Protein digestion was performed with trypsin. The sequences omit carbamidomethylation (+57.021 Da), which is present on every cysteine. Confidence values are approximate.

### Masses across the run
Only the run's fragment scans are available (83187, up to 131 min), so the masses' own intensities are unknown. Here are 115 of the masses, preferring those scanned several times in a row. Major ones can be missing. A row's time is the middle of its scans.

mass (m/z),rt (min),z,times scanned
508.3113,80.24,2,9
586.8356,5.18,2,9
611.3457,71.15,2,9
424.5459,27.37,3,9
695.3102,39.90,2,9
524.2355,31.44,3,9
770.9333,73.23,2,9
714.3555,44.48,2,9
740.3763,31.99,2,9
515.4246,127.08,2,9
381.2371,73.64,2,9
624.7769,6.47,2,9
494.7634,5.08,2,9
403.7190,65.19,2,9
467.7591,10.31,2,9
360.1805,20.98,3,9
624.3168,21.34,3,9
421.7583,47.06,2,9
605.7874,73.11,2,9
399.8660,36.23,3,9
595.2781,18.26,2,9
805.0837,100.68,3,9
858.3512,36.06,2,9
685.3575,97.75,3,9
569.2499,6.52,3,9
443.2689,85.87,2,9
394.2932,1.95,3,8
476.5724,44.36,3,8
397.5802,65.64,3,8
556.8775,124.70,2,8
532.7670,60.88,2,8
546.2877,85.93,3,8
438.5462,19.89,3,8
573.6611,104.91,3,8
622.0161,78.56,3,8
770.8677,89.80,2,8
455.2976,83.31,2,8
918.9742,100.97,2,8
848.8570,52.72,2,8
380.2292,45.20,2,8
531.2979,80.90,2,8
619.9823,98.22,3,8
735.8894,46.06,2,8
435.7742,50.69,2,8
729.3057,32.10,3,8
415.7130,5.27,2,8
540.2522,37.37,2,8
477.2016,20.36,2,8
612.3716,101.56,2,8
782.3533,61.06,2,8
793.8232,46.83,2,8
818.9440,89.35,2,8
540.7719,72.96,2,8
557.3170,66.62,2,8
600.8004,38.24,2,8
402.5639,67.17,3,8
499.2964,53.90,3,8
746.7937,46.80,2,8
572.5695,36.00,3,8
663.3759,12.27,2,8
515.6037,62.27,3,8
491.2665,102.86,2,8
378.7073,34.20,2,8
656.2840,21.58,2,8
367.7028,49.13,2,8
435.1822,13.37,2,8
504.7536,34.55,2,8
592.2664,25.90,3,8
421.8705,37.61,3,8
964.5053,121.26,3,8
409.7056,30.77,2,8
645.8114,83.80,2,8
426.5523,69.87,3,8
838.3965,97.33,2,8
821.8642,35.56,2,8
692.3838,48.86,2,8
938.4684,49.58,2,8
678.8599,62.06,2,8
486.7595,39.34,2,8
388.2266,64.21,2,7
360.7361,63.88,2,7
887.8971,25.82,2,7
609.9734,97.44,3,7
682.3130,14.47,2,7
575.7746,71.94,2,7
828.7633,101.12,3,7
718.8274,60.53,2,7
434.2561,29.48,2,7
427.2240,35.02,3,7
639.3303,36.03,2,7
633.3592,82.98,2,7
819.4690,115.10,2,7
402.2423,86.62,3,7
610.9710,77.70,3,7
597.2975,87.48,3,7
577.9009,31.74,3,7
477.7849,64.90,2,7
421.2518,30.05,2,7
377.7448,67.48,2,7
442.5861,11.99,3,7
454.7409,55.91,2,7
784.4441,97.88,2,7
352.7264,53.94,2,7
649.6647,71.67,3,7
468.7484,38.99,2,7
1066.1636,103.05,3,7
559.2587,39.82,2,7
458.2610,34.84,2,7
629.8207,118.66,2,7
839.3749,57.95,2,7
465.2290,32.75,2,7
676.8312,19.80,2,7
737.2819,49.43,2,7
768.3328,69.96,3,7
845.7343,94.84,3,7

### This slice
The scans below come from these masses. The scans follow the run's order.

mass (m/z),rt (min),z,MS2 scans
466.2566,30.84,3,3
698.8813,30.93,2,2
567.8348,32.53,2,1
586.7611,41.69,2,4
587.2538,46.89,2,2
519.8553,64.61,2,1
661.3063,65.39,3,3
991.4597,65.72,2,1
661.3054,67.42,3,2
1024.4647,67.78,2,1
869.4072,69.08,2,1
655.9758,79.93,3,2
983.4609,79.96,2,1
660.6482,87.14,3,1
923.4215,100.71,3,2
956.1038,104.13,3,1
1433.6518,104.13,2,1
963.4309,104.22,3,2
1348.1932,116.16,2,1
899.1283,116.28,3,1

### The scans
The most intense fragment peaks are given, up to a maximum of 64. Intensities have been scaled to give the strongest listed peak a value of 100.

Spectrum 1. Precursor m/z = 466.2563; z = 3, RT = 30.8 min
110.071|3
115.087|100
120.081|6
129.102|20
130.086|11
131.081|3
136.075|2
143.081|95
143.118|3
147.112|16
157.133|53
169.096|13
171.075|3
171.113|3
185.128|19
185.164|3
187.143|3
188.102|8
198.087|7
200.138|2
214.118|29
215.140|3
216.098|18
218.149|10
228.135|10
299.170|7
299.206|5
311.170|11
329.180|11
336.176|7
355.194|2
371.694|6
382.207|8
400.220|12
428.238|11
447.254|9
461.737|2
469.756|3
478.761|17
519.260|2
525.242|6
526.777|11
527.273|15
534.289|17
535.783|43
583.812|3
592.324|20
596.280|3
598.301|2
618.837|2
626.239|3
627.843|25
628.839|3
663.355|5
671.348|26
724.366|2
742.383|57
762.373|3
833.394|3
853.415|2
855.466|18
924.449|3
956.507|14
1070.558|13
Labelled peaks: 147.11 -> y_1 +K, 218.15 -> y_2 +A, 447.25 -> y_5 +TGA, 534.29 -> y_6 +S, 671.35 -> y_7 +H, 336.18 -> y_7(2+), 742.38 -> y_8 +A, 371.69 -> y_8(2+), 855.47 -> y_9 +I, 428.24 -> y_9(2+), 956.51 -> y_10 +T, 478.76 -> y_10(2+), 1070.56 -> y_11 +N, 535.78 -> y_11(2+), 592.32 -> y_12(2+) +I, 627.84 -> y_13(2+) +A, 663.36 -> y_14(2+) +A, 143.08 -> b_2 +AA, 214.12 -> b_3 +A, 129.10 -> y_1-18, 130.09 -> y_1-17, 200.14 -> y_2-18, 329.18 -> y_4-17, 724.37 -> y_8-18, 469.76 -> y_10-18(2+), 526.78 -> y_11-18(2+), 527.27 -> y_11-17(2+), 583.81 -> y_12-17(2+), 618.84 -> y_13-18(2+), 115.09 -> a_2, 157.13 -> int(AI-28), 185.13 -> int(AI), 187.14 -> int(TI-28), 188.10 -> int(NT-28), 198.09 -> int(NT-18), 215.14 -> int(TI), 216.10 -> int(NT), 228.14 -> int(IN), 299.17 -> int(AIN), 400.22 -> int(AINT), 110.07 -> immonium H
Putative peptide: AAAINTIAHSTGAAK (99%)

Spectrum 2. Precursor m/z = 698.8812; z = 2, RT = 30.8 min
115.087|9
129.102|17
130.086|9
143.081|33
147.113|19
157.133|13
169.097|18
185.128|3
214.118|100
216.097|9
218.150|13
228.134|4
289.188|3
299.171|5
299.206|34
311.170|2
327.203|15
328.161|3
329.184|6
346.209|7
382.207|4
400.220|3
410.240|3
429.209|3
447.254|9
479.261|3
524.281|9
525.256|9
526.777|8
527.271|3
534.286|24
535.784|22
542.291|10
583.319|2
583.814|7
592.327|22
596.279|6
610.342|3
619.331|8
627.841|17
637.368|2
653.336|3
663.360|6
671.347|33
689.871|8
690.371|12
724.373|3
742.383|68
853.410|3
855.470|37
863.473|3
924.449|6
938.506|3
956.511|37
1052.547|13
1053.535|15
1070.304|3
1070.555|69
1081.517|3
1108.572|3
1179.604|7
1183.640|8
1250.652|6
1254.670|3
The same neutral mass as scan 1, in a different charge state and at about the same time. The peaks in common include scan 1's y_8, y_9, y_10, y_11, y_11(2+), y_12(2+), y_13(2+) and y_14(2+).
Labelled peaks: 147.11 -> y_1 +K, 218.15 -> y_2 +A, 289.19 -> y_3 +A, 346.21 -> y_4 +G, 447.25 -> y_5 +T, 534.29 -> y_6 +S, 671.35 -> y_7 +H, 742.38 -> y_8 +A, 855.47 -> y_9 +I, 956.51 -> y_10 +T, 1070.56 -> y_11 +N, 535.78 -> y_11(2+), 1183.64 -> y_12 +I, 592.33 -> y_12(2+), 1254.67 -> y_13 +A, 627.84 -> y_13(2+), 663.36 -> y_14(2+) +A, 143.08 -> b_2 +AA, 214.12 -> b_3 +A, 327.20 -> b_4 +I, 542.29 -> b_6 +NT, 863.47 -> b_9 +IAH, 1108.57 -> b_12 +STG, 1179.60 -> b_13 +A, 1250.65 -> b_14 +A, 129.10 -> y_1-18, 130.09 -> y_1-17, 329.18 -> y_4-17, 653.34 -> y_7-18, 724.37 -> y_8-18, 938.51 -> y_10-18, 1052.55 -> y_11-18, 1053.54 -> y_11-17, 526.78 -> y_11-18(2+), 527.27 -> y_11-17(2+), 583.32 -> y_12-18(2+), 583.81 -> y_12-17(2+), 619.33 -> y_13-17(2+), 524.28 -> b_6-18, 637.37 -> b_7-18, 115.09 -> a_2, 299.21 -> a_4, 689.87 -> precursor-18(2+), 690.37 -> precursor-17(2+), 157.13 -> int(AI-28), 185.13 -> int(AI), 216.10 -> int(NT), 228.13 -> int(IN), 299.17 -> int(AIN), 400.22 -> int(AINT)
Putative peptide: AAAINTIAHSTGAAK (99%)

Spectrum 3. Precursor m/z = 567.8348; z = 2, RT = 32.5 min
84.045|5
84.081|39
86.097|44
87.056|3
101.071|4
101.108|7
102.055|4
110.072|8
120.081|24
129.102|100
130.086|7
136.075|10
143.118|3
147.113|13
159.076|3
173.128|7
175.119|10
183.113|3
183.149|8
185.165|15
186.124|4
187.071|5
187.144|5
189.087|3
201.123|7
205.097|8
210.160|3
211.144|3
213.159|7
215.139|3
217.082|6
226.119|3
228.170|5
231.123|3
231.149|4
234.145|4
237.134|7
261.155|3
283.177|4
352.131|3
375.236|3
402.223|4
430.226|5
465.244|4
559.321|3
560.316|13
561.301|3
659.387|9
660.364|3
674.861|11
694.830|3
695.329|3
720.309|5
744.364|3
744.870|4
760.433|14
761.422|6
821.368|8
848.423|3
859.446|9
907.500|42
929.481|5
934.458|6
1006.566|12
Labelled peaks: 175.12 -> y_1 +R, 560.32 -> y_5, 659.39 -> y_6 +V, 907.50 -> y_8 +FT, 1006.57 -> y_9 +V, 228.17 -> b_2 +KV, 375.24 -> b_3 +F, 760.43 -> b_7, 210.16 -> b_2-18, 211.14 -> b_2-17, 101.11 -> a_1, 559.32 -> precursor-17(2+), 84.05 -> immonium Q-17, 84.08 -> immonium K-17, 101.07 -> immonium Q, 120.08 -> immonium F
Putative peptide: KVFTVGQTVR (99%)

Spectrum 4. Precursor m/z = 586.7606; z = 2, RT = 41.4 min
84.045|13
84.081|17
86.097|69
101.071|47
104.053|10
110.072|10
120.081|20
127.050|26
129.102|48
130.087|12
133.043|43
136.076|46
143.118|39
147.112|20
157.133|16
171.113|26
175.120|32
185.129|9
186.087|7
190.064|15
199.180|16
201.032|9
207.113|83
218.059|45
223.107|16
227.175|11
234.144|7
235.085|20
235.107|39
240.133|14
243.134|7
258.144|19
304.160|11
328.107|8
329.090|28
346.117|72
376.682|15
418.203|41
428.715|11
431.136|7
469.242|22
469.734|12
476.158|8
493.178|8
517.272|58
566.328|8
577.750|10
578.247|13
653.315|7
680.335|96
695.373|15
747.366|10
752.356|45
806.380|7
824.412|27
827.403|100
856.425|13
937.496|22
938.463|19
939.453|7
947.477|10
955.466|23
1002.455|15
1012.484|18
Labelled peaks: 175.12 -> y_1 +R, 304.16 -> y_2 +E, 418.20 -> y_3 +N, 517.27 -> y_4 +V, 680.34 -> y_5 +Y, 827.40 -> y_6 +F, 955.47 -> y_7 +Q, 1012.48 -> y_8 +G, 218.06 -> b_2 +CG, 346.12 -> b_3 +Q, 328.11 -> b_3-18, 329.09 -> b_3-17, 476.16 -> b_4-17, 133.04 -> a_1, 190.06 -> a_2, 577.75 -> precursor-18(2+), 578.25 -> precursor-17(2+), 186.09 -> int(GQ), 84.05 -> immonium E-18, 101.07 -> immonium Q, 120.08 -> immonium F, 136.08 -> immonium Y
Putative peptide: CGQFYVNER (99%)

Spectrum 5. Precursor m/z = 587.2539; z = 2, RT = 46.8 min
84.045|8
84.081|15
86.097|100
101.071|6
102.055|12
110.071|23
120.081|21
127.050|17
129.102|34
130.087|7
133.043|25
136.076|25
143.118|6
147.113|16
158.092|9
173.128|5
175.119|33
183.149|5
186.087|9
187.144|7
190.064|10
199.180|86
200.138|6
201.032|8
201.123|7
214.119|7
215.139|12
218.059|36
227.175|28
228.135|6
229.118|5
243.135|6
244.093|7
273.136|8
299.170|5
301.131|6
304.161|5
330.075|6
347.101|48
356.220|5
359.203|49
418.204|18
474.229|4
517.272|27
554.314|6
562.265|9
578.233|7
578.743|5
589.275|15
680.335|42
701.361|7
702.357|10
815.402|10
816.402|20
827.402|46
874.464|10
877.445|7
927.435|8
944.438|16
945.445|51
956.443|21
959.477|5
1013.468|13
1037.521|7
Relative to scan 4, this peptide measures about 0.99 Da heavier. Recurring here: that scan's b_2, y_1, y_2, y_3, y_4, y_5 and y_6. Shifted by that mass: that scan's b_3 to 347.10, y_7 to 956.44, y_8 to 1013.47.
Labelled peaks: 175.12 -> y_1 +R, 304.16 -> y_2 +E, 418.20 -> y_3 +N, 517.27 -> y_4 +V, 680.34 -> y_5 +Y, 827.40 -> y_6 +F, 956.44 -> y_7 +Q[+0.9840], 1013.47 -> y_8 +G, 218.06 -> b_2 +CG, 347.10 -> b_3 +Q[+0.9840], 158.09 -> y_1-17, 330.08 -> b_3-17, 133.04 -> a_1, 190.06 -> a_2, 578.74 -> precursor-17(2+), 84.05 -> immonium E-18, 102.06 -> immonium E, 120.08 -> immonium F, 136.08 -> immonium Y
Putative peptide: CGQ[+0.9840]FYVNER (99%)

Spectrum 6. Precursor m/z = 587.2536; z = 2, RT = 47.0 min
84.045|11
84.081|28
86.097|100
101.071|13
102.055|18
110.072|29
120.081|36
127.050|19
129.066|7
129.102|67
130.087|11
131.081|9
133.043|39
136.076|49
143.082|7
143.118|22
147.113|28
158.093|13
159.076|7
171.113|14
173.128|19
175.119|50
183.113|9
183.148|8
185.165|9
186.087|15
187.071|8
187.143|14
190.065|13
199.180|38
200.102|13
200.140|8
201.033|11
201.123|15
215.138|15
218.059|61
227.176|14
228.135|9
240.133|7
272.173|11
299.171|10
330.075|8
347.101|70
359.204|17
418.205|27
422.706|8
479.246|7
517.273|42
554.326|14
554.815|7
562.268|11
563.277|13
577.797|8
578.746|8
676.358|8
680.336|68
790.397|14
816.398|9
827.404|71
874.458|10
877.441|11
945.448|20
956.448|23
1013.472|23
The same precursor as scan 5 and at about the same time. The peaks in common include that scan's b_3, y_1, y_3, y_4, y_5, y_6, y_7 and y_8.
Labelled peaks: 175.12 -> y_1 +R, 418.21 -> y_3 +NE, 517.27 -> y_4 +V, 680.34 -> y_5 +Y, 827.40 -> y_6 +F, 956.45 -> y_7 +Q[+0.9840], 1013.47 -> y_8 +G, 218.06 -> b_2 +CG, 347.10 -> b_3 +Q[+0.9840], 158.09 -> y_1-17, 330.08 -> b_3-17, 133.04 -> a_1, 190.07 -> a_2, 159.08 -> int(GQ[+0.9840]-28), 187.07 -> int(GQ[+0.9840]), 84.05 -> immonium E-18, 102.06 -> immonium E, 120.08 -> immonium F, 136.08 -> immonium Y
Putative peptide: CGQ[+0.9840]FYVNER (99%)

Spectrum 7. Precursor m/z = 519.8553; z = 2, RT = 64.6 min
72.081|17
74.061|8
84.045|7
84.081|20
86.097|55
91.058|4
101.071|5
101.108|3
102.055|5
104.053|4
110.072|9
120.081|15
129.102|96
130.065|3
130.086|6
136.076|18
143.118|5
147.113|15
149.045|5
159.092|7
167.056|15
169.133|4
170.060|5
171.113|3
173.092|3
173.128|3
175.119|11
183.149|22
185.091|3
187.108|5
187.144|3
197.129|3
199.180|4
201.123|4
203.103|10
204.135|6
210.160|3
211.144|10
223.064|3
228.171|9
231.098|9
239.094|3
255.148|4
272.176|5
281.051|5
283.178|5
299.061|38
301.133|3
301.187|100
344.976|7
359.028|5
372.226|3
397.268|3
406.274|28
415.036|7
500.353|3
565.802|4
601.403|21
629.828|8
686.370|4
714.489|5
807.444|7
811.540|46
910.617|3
Labelled peaks: 175.12 -> y_1 +R, 500.35 -> y_4 +VLI, 601.40 -> y_5 +T, 714.49 -> y_6 +I, 811.54 -> y_7 +P, 406.27 -> y_7(2+), 910.62 -> y_8 +V, 228.17 -> b_2 +KV, 397.27 -> y_7-18(2+), 210.16 -> b_2-18, 211.14 -> b_2-17, 101.11 -> a_1, 72.08 -> immonium V, 74.06 -> immonium T, 84.08 -> immonium K-17, 86.10 -> immonium L/I
Putative peptide: KVPITVLIR (50%); KVPITVLLR (50%)
These differ only by I and L, which have the same mass.

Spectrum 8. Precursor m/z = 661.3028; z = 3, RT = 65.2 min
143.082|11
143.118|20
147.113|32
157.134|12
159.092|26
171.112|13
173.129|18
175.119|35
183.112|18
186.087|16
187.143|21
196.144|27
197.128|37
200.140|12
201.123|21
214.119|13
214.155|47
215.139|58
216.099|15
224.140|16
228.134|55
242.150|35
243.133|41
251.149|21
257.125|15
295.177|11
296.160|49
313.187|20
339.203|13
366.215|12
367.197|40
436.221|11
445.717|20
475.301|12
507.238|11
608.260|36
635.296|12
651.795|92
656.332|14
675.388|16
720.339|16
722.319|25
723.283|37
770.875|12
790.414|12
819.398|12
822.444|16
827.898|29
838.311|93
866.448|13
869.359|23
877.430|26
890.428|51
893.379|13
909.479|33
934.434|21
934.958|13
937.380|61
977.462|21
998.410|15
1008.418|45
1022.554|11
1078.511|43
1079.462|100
Labelled peaks: 175.12 -> y_1 +R, 507.24 -> y_4 +NSM, 635.30 -> y_5 +Q, 722.32 -> y_6 +S, 869.36 -> y_7 +M[+15.9949], 998.41 -> y_8 +E, 143.08 -> b_2 +AA, 257.13 -> b_3 +N
Putative peptide: AANAGGVATSALEM[+15.9949]SQNSMR (90%)

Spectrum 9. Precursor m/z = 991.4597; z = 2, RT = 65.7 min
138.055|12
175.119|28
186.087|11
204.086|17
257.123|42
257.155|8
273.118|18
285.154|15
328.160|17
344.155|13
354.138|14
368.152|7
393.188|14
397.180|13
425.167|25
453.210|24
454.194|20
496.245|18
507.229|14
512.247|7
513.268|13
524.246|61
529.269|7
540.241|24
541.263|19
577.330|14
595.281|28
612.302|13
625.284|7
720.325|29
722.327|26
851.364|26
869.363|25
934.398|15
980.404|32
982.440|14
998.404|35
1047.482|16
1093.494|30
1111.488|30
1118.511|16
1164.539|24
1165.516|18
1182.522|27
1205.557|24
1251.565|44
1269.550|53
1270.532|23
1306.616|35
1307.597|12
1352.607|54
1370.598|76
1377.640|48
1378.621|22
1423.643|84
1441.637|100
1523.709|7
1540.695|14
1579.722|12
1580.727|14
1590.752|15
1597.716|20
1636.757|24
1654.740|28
Same neutral mass as scan 8, at another charge. The peaks in common include that scan's b_3, y_1, y_4, y_6, y_7 and y_8.
Labelled peaks: 175.12 -> y_1 +R, 393.19 -> y_3 +SM, 507.23 -> y_4 +N, 722.33 -> y_6 +SQ, 869.36 -> y_7 +M[+15.9949], 998.40 -> y_8 +E, 1111.49 -> y_9 +L, 1182.52 -> y_10 +A, 1269.55 -> y_11 +S, 1370.60 -> y_12 +T, 1441.64 -> y_13 +A, 1540.70 -> y_14 +V, 1597.72 -> y_15 +G, 1654.74 -> y_16 +G, 257.12 -> b_3 +AAN, 328.16 -> b_4 +A, 541.26 -> b_7 +GGV, 612.30 -> b_8 +A, 851.36 -> y_7-18, 934.40 -> y_8-64, 980.40 -> y_8-18, 1047.48 -> y_9-64, 1093.49 -> y_9-18, 1165.52 -> y_10-17, 1205.56 -> y_11-64, 1251.57 -> y_11-18, 1352.61 -> y_12-18, 1377.64 -> y_13-64, 1423.64 -> y_13-18, 1523.71 -> y_14-17, 1579.72 -> y_15-18, 1580.73 -> y_15-17, 1590.75 -> y_16-64, 1636.76 -> y_16-18, 368.15 -> b_5-17, 524.25 -> b_7-17, 595.28 -> b_8-17, 982.44 -> precursor-18(2+), 186.09 -> int(AN), 285.15 -> int(AGGV)
Putative peptide: AANAGGVATSALEM[+15.9949]SQNSMR (99%)

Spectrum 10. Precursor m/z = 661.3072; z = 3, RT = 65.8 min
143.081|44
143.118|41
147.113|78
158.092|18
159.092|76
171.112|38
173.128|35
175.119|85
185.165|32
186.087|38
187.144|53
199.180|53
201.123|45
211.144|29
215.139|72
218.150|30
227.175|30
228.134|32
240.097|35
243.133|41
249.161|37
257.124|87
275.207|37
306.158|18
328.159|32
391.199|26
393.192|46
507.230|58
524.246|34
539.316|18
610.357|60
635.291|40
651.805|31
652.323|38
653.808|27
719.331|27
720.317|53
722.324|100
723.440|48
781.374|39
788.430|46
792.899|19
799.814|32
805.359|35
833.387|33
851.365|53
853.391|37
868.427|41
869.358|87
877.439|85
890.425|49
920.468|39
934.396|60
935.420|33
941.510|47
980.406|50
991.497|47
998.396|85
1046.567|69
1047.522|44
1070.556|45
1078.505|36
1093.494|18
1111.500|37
The same neutral mass as scan 9, in a different charge state and at about the same time. The peaks in common include that scan's b_3, b_4, y_1, y_3, y_4, y_6, y_7 and y_8.
Labelled peaks: 175.12 -> y_1 +R, 306.16 -> y_2 +M, 393.19 -> y_3 +S, 507.23 -> y_4 +N, 635.29 -> y_5 +Q, 722.32 -> y_6 +S, 869.36 -> y_7 +M[+15.9949], 998.40 -> y_8 +E, 143.08 -> b_2 +AA, 257.12 -> b_3 +N, 328.16 -> b_4 +A, 158.09 -> y_1-17, 805.36 -> y_7-64, 934.40 -> y_8-64, 240.10 -> b_3-17, 524.25 -> b_7-17, 186.09 -> int(AGG), 228.13 -> int(GVA)
Putative peptide: AANAGGVATSALEM[+15.9949]SQNSMR (99%)

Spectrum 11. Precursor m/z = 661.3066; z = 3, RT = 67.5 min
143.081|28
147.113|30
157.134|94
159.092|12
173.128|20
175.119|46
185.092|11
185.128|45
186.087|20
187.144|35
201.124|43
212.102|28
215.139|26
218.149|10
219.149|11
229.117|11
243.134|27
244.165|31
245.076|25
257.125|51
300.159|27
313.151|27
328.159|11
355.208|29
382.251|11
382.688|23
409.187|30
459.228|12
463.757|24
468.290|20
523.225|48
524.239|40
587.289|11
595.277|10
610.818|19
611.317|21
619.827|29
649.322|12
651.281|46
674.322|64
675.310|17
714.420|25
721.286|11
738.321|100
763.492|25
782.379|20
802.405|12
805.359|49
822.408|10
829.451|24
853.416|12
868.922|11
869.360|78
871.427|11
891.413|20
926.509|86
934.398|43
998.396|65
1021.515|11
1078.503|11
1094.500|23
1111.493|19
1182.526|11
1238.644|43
Same precursor as scan 10, but 2 min later. A modification may sit on another residue here, which would move the fragments between the two sites. Recurring here: that scan's b_2, b_3, b_4, y_1, y_7 and y_8.
Labelled peaks: 175.12 -> y_1 +R, 409.19 -> y_3 +SM[+15.9949], 523.23 -> y_4 +N, 738.32 -> y_6 +SQ, 869.36 -> y_7 +M, 998.40 -> y_8 +E, 1111.49 -> y_9 +L, 1182.53 -> y_10 +A, 143.08 -> b_2 +AA, 257.13 -> b_3 +N, 328.16 -> b_4 +A, 871.43 -> b_11, 459.23 -> y_4-64, 587.29 -> y_5-64, 674.32 -> y_6-64, 805.36 -> y_7-64, 782.38 -> b_10-18, 853.42 -> b_11-18, 186.09 -> int(AGG)
Putative peptide: AANAGGVATSALEMSQNSM[+15.9949]R (99%)

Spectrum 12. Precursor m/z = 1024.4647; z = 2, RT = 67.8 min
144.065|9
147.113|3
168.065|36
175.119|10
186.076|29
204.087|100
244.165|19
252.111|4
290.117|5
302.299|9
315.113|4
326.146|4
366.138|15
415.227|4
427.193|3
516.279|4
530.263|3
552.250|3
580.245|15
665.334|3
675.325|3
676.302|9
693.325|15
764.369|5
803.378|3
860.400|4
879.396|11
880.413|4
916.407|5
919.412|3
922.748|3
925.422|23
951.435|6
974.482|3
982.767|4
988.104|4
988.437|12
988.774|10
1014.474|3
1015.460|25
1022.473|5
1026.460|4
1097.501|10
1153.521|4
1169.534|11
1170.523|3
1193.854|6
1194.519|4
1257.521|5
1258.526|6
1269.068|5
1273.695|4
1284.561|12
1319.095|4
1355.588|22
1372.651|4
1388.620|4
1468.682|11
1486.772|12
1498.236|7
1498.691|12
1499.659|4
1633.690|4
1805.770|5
Labelled peaks: 147.11 -> y_1 +K, 244.17 -> y_2 +P, 415.23 -> y_4 +GN, 516.28 -> y_5 +T, 676.30 -> y_6 +C, 951.44 -> y_8 +FQ, 1022.47 -> y_9 +A, 1169.53 -> y_10 +F, 1284.56 -> y_11 +D, 1355.59 -> y_12 +A, 1468.68 -> y_13 +L, 803.38 -> y_14(2+) +H, 860.40 -> y_16(2+) +GG, 580.25 -> b_6, 693.33 -> b_7 +L, 764.37 -> b_8 +A, 879.40 -> b_9 +D, 1026.46 -> b_10 +F, 1097.50 -> b_11 +A, 1372.65 -> b_13 +FQ, 1633.69 -> b_15 +CT, 675.33 -> b_7-18, 552.25 -> a_6, 665.33 -> a_7, 1015.46 -> precursor-18(2+), 252.11 -> int(GGH)
Putative peptide: EAQGGHLADFAFQCTGNPK (99%)

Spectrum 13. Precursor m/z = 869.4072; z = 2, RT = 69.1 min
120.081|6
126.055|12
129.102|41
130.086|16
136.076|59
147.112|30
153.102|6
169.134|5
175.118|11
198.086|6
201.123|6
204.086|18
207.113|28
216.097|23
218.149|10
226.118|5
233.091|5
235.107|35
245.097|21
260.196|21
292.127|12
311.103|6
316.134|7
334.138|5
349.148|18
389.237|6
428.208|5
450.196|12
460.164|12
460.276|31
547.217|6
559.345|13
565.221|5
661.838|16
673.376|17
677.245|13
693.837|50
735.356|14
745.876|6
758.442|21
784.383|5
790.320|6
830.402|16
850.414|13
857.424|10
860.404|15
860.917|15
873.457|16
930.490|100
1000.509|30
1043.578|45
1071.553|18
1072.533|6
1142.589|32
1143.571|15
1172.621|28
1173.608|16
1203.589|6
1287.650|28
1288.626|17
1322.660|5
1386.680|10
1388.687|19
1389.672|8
Labelled peaks: 147.11 -> y_1 +K, 218.15 -> y_2 +A, 830.40 -> y_7, 1000.51 -> y_9 +GL, 1071.55 -> y_10 +A, 1142.59 -> y_11 +A, 1386.68 -> y_13 +PM[+15.9949], 693.84 -> y_13(2+), 129.10 -> y_1-18, 130.09 -> y_1-17, 201.12 -> y_2-17, 661.84 -> y_13-64(2+), 735.36 -> y_14-18(2+), 233.09 -> b_2-18, 334.14 -> b_3-18, 860.40 -> precursor-18(2+), 316.13 -> int(PM[+15.9949]A), 349.15 -> int(NYA), 136.08 -> immonium Y
Putative peptide: YSTPM[+15.9949]AAGLTYNYAAK (90%)

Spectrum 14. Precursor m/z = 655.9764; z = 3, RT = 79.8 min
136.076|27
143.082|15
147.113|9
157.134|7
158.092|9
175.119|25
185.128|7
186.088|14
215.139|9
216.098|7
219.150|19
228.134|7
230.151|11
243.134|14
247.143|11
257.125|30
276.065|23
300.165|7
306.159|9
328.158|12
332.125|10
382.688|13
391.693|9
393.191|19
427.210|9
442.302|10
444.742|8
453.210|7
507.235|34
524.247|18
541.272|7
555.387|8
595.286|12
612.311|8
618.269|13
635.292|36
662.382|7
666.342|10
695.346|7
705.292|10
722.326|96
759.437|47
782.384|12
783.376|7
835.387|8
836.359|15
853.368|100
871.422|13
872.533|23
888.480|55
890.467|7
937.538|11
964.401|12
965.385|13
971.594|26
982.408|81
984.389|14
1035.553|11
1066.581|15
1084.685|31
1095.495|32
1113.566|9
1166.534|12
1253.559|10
Relative to scan 8, the neutral mass is about 15.98 Da lighter. Recurring here: that scan's b_2, b_3, y_1, y_4, y_5 and y_6. Moved by the same mass: that scan's y_7 to 853.37.
Labelled peaks: 175.12 -> y_1 +R, 306.16 -> y_2 +M, 393.19 -> y_3 +S, 507.24 -> y_4 +N, 635.29 -> y_5 +Q, 722.33 -> y_6 +S, 853.37 -> y_7 +M, 982.41 -> y_8 +E, 1095.50 -> y_9 +L, 1166.53 -> y_10 +A, 1253.56 -> y_11 +S, 143.08 -> b_2 +AA, 257.13 -> b_3 +N, 328.16 -> b_4 +A, 541.27 -> b_7 +GGV, 612.31 -> b_8 +A, 871.42 -> b_11 +TSA, 1113.57 -> b_13 +LE, 158.09 -> y_1-17, 618.27 -> y_5-17, 705.29 -> y_6-17, 964.40 -> y_8-18, 965.39 -> y_8-17, 524.25 -> b_7-17, 595.29 -> b_8-17, 695.35 -> b_9-18, 782.38 -> b_10-18, 300.17 -> a_4, 157.13 -> int(AL-28), 185.13 -> int(AL), 186.09 -> int(AN), 215.14 -> int(LE-28), 216.10 -> int(SQ), 228.13 -> int(GVA), 243.13 -> int(LE)
Putative peptide: AANAGGVATSALEMSQNSMR (99%)

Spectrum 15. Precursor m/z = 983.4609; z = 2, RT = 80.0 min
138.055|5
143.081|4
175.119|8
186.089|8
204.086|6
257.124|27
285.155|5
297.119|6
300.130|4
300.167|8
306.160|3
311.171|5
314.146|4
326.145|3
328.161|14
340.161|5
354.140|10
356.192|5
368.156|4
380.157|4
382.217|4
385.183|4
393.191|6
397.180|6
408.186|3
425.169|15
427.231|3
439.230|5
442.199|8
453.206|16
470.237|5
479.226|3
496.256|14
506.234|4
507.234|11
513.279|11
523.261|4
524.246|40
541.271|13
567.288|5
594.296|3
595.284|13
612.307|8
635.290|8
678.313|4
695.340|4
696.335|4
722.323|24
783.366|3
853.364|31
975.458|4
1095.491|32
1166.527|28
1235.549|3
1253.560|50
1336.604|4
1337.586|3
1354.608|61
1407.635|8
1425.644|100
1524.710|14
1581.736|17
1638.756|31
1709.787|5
Same neutral mass as scan 14, at another charge and at about the same time. Shared peaks include scan 14's y_3, y_4, y_5, y_6, y_7, y_9, y_10 and y_11.
Labelled peaks: 175.12 -> y_1 +R, 306.16 -> y_2 +M, 393.19 -> y_3 +S, 507.23 -> y_4 +N, 635.29 -> y_5 +Q, 722.32 -> y_6 +S, 853.36 -> y_7 +M, 1095.49 -> y_9 +LE, 1166.53 -> y_10 +A, 1253.56 -> y_11 +S, 1354.61 -> y_12 +T, 1425.64 -> y_13 +A, 1524.71 -> y_14 +V, 1581.74 -> y_15 +G, 1638.76 -> y_16 +G, 1709.79 -> y_17 +A, 143.08 -> b_2 +AA, 257.12 -> b_3 +N, 328.16 -> b_4 +A, 385.18 -> b_5 +G, 442.20 -> b_6 +G, 541.27 -> b_7 +V, 612.31 -> b_8 +A, 1235.55 -> y_11-18, 1336.60 -> y_12-18, 1337.59 -> y_12-17, 1407.64 -> y_13-18, 368.16 -> b_5-17, 523.26 -> b_7-18, 524.25 -> b_7-17, 594.30 -> b_8-18, 595.28 -> b_8-17, 695.34 -> b_9-18, 696.34 -> b_9-17, 783.37 -> b_10-17, 300.17 -> a_4, 513.28 -> a_7, 186.09 -> int(AN), 285.16 -> int(AGGV), 300.13 -> int(NAGG), 314.15 -> int(ANAG)
Putative peptide: AANAGGVATSALEMSQNSMR (99%)

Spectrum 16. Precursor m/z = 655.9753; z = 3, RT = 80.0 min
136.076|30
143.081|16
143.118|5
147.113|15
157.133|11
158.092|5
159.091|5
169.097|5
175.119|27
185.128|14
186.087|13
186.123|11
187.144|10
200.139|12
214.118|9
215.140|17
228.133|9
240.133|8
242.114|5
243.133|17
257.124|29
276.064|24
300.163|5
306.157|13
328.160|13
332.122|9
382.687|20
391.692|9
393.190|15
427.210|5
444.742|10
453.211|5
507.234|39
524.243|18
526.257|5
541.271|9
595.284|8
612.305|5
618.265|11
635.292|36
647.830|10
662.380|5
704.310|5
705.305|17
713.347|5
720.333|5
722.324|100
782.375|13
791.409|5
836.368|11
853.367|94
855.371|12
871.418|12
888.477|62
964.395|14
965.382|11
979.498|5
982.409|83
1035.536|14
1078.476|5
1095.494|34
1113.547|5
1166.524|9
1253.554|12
Same neutral mass as scan 15, at another charge and at about the same time. Recurring here: scan 15's y_3, y_4, y_5, y_6, y_7, y_9, y_10 and y_11.
Labelled peaks: 175.12 -> y_1 +R, 306.16 -> y_2 +M, 393.19 -> y_3 +S, 507.23 -> y_4 +N, 635.29 -> y_5 +Q, 722.32 -> y_6 +S, 853.37 -> y_7 +M, 982.41 -> y_8 +E, 1095.49 -> y_9 +L, 1166.52 -> y_10 +A, 1253.55 -> y_11 +S, 143.08 -> b_2 +AA, 257.12 -> b_3 +N, 328.16 -> b_4 +A, 541.27 -> b_7 +GGV, 612.31 -> b_8 +A, 713.35 -> b_9 +T, 871.42 -> b_11 +SA, 1113.55 -> b_13 +LE, 158.09 -> y_1-17, 618.27 -> y_5-17, 704.31 -> y_6-18, 705.31 -> y_6-17, 964.40 -> y_8-18, 965.38 -> y_8-17, 1078.48 -> y_9-17, 524.24 -> b_7-17, 595.28 -> b_8-17, 782.38 -> b_10-18, 300.16 -> a_4, 157.13 -> int(AL-28), 185.13 -> int(AL), 186.09 -> int(AN), 214.12 -> int(GGV), 215.14 -> int(LE-28), 228.13 -> int(GVA), 243.13 -> int(LE)
Putative peptide: AANAGGVATSALEMSQNSMR (99%)

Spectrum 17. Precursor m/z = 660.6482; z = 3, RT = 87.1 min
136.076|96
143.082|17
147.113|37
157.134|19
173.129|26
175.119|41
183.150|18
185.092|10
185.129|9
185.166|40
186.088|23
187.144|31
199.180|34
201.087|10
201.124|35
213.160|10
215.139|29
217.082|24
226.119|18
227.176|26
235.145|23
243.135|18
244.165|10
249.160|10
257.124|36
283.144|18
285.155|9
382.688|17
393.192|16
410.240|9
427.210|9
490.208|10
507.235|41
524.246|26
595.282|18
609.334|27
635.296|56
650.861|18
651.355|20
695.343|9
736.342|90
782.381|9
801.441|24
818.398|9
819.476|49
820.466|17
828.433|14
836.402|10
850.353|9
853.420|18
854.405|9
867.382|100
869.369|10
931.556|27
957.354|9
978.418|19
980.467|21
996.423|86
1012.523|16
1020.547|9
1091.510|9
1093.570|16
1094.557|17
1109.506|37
Labelled peaks: no assignments
Putative peptide: no reliable match

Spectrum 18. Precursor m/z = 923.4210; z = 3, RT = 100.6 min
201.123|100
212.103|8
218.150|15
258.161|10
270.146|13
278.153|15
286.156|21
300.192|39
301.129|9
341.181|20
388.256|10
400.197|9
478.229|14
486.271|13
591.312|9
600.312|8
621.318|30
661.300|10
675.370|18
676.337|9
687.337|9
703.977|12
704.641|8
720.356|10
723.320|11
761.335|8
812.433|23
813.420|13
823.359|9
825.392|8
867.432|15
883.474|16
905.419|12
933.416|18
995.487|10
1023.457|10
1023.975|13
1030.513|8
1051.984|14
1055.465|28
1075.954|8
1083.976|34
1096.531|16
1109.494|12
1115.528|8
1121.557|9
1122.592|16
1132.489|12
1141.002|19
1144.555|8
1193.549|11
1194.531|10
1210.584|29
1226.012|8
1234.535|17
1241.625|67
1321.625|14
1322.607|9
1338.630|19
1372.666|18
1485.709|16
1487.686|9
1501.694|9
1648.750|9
Labelled peaks: 218.15 -> y_2 +AK, 388.26 -> y_4 +AV, 675.37 -> y_7 +GTE, 812.43 -> y_8 +H, 883.47 -> y_9 +A, 1030.51 -> y_10 +F, 1144.56 -> y_11 +N, 1241.63 -> y_12 +P, 621.32 -> y_12(2+), 1372.67 -> y_13 +M, 1501.69 -> y_14 +E, 1648.75 -> y_15 +F, 933.42 -> y_17(2+) +GC, 1055.47 -> y_19(2+) +PM[+15.9949], 1083.98 -> y_20(2+) +G, 1141.00 -> y_21(2+) +N, 201.12 -> b_2 +TV, 300.19 -> b_3 +V, 486.27 -> b_4 +W, 600.31 -> b_5 +N, 1023.46 -> y_19-64(2+), 1132.49 -> y_21-17(2+), 212.10 -> int(PN), 258.16 -> int(VW-28), 286.16 -> int(VW), 301.13 -> int(WN), 400.20 -> int(VWN)
Putative peptide: TVVWNGPM[+15.9949]GCFEMPNFAHGTEAVAK via the M+2 peak (85%); TVVWNGP[+15.9949]MGCFEMPNFAHGTEAVAK via the M+2 peak (10%); TVVWN[+0.9840]GPM[+15.9949]GCFEMPNFAHGTEAVAK via the M+1 peak (5%)

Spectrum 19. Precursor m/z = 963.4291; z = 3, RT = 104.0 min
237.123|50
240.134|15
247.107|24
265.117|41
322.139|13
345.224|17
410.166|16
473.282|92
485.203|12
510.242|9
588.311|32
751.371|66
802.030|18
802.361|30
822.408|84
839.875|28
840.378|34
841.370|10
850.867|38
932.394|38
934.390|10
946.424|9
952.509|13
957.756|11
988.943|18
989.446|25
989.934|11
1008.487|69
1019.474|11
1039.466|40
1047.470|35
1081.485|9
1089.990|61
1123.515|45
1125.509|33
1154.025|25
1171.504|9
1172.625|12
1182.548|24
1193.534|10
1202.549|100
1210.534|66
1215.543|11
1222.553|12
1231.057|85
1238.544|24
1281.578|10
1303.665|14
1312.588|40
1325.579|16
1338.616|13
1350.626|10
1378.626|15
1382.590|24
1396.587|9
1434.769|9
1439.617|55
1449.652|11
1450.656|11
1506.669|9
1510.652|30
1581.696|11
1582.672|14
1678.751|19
Labelled peaks: no assignments
Putative peptide: unassigned

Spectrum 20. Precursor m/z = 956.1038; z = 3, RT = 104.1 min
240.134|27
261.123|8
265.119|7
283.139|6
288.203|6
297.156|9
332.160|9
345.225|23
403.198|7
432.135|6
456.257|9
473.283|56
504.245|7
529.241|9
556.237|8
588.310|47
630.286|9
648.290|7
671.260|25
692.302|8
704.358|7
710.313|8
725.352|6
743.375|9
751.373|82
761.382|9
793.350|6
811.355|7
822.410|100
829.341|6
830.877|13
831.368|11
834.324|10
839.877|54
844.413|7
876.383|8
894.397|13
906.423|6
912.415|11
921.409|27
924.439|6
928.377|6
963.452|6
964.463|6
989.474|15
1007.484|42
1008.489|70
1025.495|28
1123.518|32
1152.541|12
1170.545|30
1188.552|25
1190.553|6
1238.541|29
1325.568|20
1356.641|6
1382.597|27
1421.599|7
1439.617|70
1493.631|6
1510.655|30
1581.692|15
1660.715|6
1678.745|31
Labelled peaks: 288.20 -> y_2 +IR, 345.23 -> y_3 +G, 473.28 -> y_4 +Q, 588.31 -> y_5 +D, 751.37 -> y_6 +Y, 822.41 -> y_7 +A, 1008.49 -> y_8 +W, 1123.52 -> y_9 +D, 1238.54 -> y_10 +D, 1325.57 -> y_11 +S, 1382.60 -> y_12 +G, 1439.62 -> y_13 +G, 1510.66 -> y_14 +A, 1581.69 -> y_15 +A, 1678.75 -> y_16 +P, 839.88 -> y_16(2+), 921.41 -> y_17(2+) +Y, 265.12 -> b_2 +YT, 710.31 -> b_7, 811.36 -> b_8 +T, 912.42 -> b_9 +T, 1025.50 -> b_10 +I, 1188.55 -> b_11 +Y, 1356.64 -> b_13 +PA, 456.26 -> y_4-17, 403.20 -> y_7-17(2+), 1421.60 -> y_13-18, 1493.63 -> y_14-17, 830.88 -> y_16-18(2+), 831.37 -> y_16-17(2+), 692.30 -> b_7-18, 793.35 -> b_8-18, 894.40 -> b_9-18, 1007.48 -> b_10-18, 1170.55 -> b_11-18, 240.13 -> int(PAA), 261.12 -> int(YP), 283.14 -> int(GPGA), 297.16 -> int(PAAG), 332.16 -> int(YPA)
Putative peptide: YTYGPGATTIYPAAGGSDDWAYDQGIR (99%)

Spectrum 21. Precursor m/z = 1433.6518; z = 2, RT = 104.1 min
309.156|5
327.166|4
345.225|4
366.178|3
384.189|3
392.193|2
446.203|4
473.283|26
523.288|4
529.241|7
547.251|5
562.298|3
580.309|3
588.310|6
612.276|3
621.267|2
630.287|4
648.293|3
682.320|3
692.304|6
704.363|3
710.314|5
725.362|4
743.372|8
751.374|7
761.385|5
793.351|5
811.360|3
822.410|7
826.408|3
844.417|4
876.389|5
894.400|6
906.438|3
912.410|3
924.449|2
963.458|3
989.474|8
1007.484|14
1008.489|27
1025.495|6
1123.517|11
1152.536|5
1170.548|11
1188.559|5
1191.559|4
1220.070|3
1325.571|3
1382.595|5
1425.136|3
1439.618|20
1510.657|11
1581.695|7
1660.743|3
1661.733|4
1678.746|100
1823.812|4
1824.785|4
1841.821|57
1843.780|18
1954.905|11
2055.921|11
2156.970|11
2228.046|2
The same neutral mass as scan 20, in a different charge state and at about the same time. Shared peaks include that scan's y_8, y_9, y_11, y_12, y_13, y_14, y_15 and y_16.
Labelled peaks: 345.23 -> y_3 +GIR, 473.28 -> y_4 +Q, 588.31 -> y_5 +D, 751.37 -> y_6 +Y, 822.41 -> y_7 +A, 1008.49 -> y_8 +W, 1123.52 -> y_9 +D, 1325.57 -> y_11 +SD, 1382.60 -> y_12 +G, 1439.62 -> y_13 +G, 1510.66 -> y_14 +A, 1581.70 -> y_15 +A, 1678.75 -> y_16 +P, 1841.82 -> y_17 +Y, 1954.91 -> y_18 +I, 1191.56 -> y_23(2+), 1220.07 -> y_24(2+) +G, 710.31 -> b_7, 811.36 -> b_8 +T, 912.41 -> b_9 +T, 1025.50 -> b_10 +I, 1188.56 -> b_11 +Y, 1660.74 -> y_16-18, 1661.73 -> y_16-17, 1823.81 -> y_17-18, 1824.79 -> y_17-17, 621.27 -> b_6-18, 692.30 -> b_7-18, 793.35 -> b_8-18, 894.40 -> b_9-18, 1007.48 -> b_10-18, 1170.55 -> b_11-18, 682.32 -> a_7, 1425.14 -> precursor-17(2+), 327.17 -> int(PGAT)
Putative peptide: YTYGPGATTIYPAAGGSDDWAYDQGIR (99%)

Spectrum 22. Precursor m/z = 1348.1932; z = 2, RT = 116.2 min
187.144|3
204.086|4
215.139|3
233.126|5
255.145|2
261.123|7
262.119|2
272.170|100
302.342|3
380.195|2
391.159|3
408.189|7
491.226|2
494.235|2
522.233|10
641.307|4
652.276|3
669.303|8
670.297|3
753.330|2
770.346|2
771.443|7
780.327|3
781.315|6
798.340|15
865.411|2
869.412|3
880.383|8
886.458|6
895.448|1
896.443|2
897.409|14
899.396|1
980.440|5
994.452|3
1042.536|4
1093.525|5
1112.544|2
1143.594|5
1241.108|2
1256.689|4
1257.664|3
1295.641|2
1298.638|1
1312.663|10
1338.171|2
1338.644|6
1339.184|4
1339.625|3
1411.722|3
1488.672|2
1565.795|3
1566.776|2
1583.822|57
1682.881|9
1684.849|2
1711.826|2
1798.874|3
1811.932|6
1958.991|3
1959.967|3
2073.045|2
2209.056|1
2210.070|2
Labelled peaks: 272.17 -> y_2 +PR, 771.44 -> y_7, 886.46 -> y_8 +D, 1042.54 -> y_10 +GV, 1143.59 -> y_11 +T, 1256.69 -> y_12 +L, 1583.82 -> y_15 +PTE, 1682.88 -> y_16 +V, 1811.93 -> y_17 +E, 1958.99 -> y_18 +F, 2073.05 -> y_19 +N, 215.14 -> b_2 +TI, 255.15 -> y_2-17, 1565.80 -> y_15-18, 1566.78 -> y_15-17, 865.41 -> b_7-18, 994.45 -> b_8-18, 1093.53 -> b_9-18, 187.14 -> a_2, 1339.18 -> precursor-17(2+), 233.13 -> int(PY-28), 261.12 -> int(PY), 262.12 -> int(FN), 391.16 -> int(NFE), 408.19 -> int(PYF), 522.23 -> int(PYFN), 669.30 -> int(PYFNF), 798.34 -> int(PYFNFE)
Putative peptide: TIPYFNFEVPTELTGVDTGILDPR via the M+1 peak (99%)

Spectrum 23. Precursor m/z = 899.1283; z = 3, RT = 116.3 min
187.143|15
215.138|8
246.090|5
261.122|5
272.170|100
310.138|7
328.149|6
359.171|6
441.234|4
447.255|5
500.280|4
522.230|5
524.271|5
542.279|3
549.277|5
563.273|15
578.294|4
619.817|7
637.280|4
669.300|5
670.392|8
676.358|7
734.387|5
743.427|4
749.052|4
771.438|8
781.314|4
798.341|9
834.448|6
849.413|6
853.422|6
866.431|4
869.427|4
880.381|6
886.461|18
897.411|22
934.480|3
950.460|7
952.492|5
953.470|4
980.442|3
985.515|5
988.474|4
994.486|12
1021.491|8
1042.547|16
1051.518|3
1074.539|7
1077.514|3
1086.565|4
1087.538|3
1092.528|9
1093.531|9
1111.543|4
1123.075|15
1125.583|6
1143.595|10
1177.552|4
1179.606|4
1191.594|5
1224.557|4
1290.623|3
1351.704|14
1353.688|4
Labelled peaks: 272.17 -> y_2 +PR, 500.28 -> y_4 +LD, 670.39 -> y_6 +GI, 771.44 -> y_7 +T, 886.46 -> y_8 +D, 1042.55 -> y_10 +GV, 1143.60 -> y_11 +T, 215.14 -> b_2 +TI, 1111.54 -> b_9, 869.43 -> y_8-17, 1125.58 -> y_11-18, 1093.53 -> b_9-18, 187.14 -> a_2, 261.12 -> int(PY), 310.14 -> int(PTE-18), 328.15 -> int(PTE), 441.23 -> int(PTEL), 522.23 -> int(PYFN), 542.28 -> int(PTELT), 669.30 -> int(PYFNF), 798.34 -> int(PYFNFE)
Putative peptide: TIPYFNFEVPTELTGVDTGILDPR via the M+1 peak (90%)

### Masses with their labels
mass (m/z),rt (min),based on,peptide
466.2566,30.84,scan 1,AAAINTIAHSTGAAK
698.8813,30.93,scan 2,AAAINTIAHSTGAAK
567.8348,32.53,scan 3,KVFTVGQTVR
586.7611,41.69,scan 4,CGQFYVNER
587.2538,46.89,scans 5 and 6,CGQ[+0.9840]FYVNER
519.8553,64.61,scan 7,KVPITVLIR (I or L uncertain)
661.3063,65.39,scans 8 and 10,AANAGGVATSALEM[+15.9949]SQNSMR
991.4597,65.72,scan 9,AANAGGVATSALEM[+15.9949]SQNSMR
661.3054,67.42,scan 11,AANAGGVATSALEMSQNSM[+15.9949]R
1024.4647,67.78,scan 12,EAQGGHLADFAFQCTGNPK
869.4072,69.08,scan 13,YSTPM[+15.9949]AAGLTYNYAAK
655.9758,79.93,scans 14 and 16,AANAGGVATSALEMSQNSMR
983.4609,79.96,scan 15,AANAGGVATSALEMSQNSMR
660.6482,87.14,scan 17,unknown
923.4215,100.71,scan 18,TVVWNGPM[+15.9949]GCFEMPNFAHGTEAVAK via the M+2 peak (modification uncertain)
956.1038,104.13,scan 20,YTYGPGATTIYPAAGGSDDWAYDQGIR
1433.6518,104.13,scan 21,YTYGPGATTIYPAAGGSDDWAYDQGIR
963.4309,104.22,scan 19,unknown
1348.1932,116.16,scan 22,TIPYFNFEVPTELTGVDTGILDPR via the M+1 peak
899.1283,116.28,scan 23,TIPYFNFEVPTELTGVDTGILDPR via the M+1 peak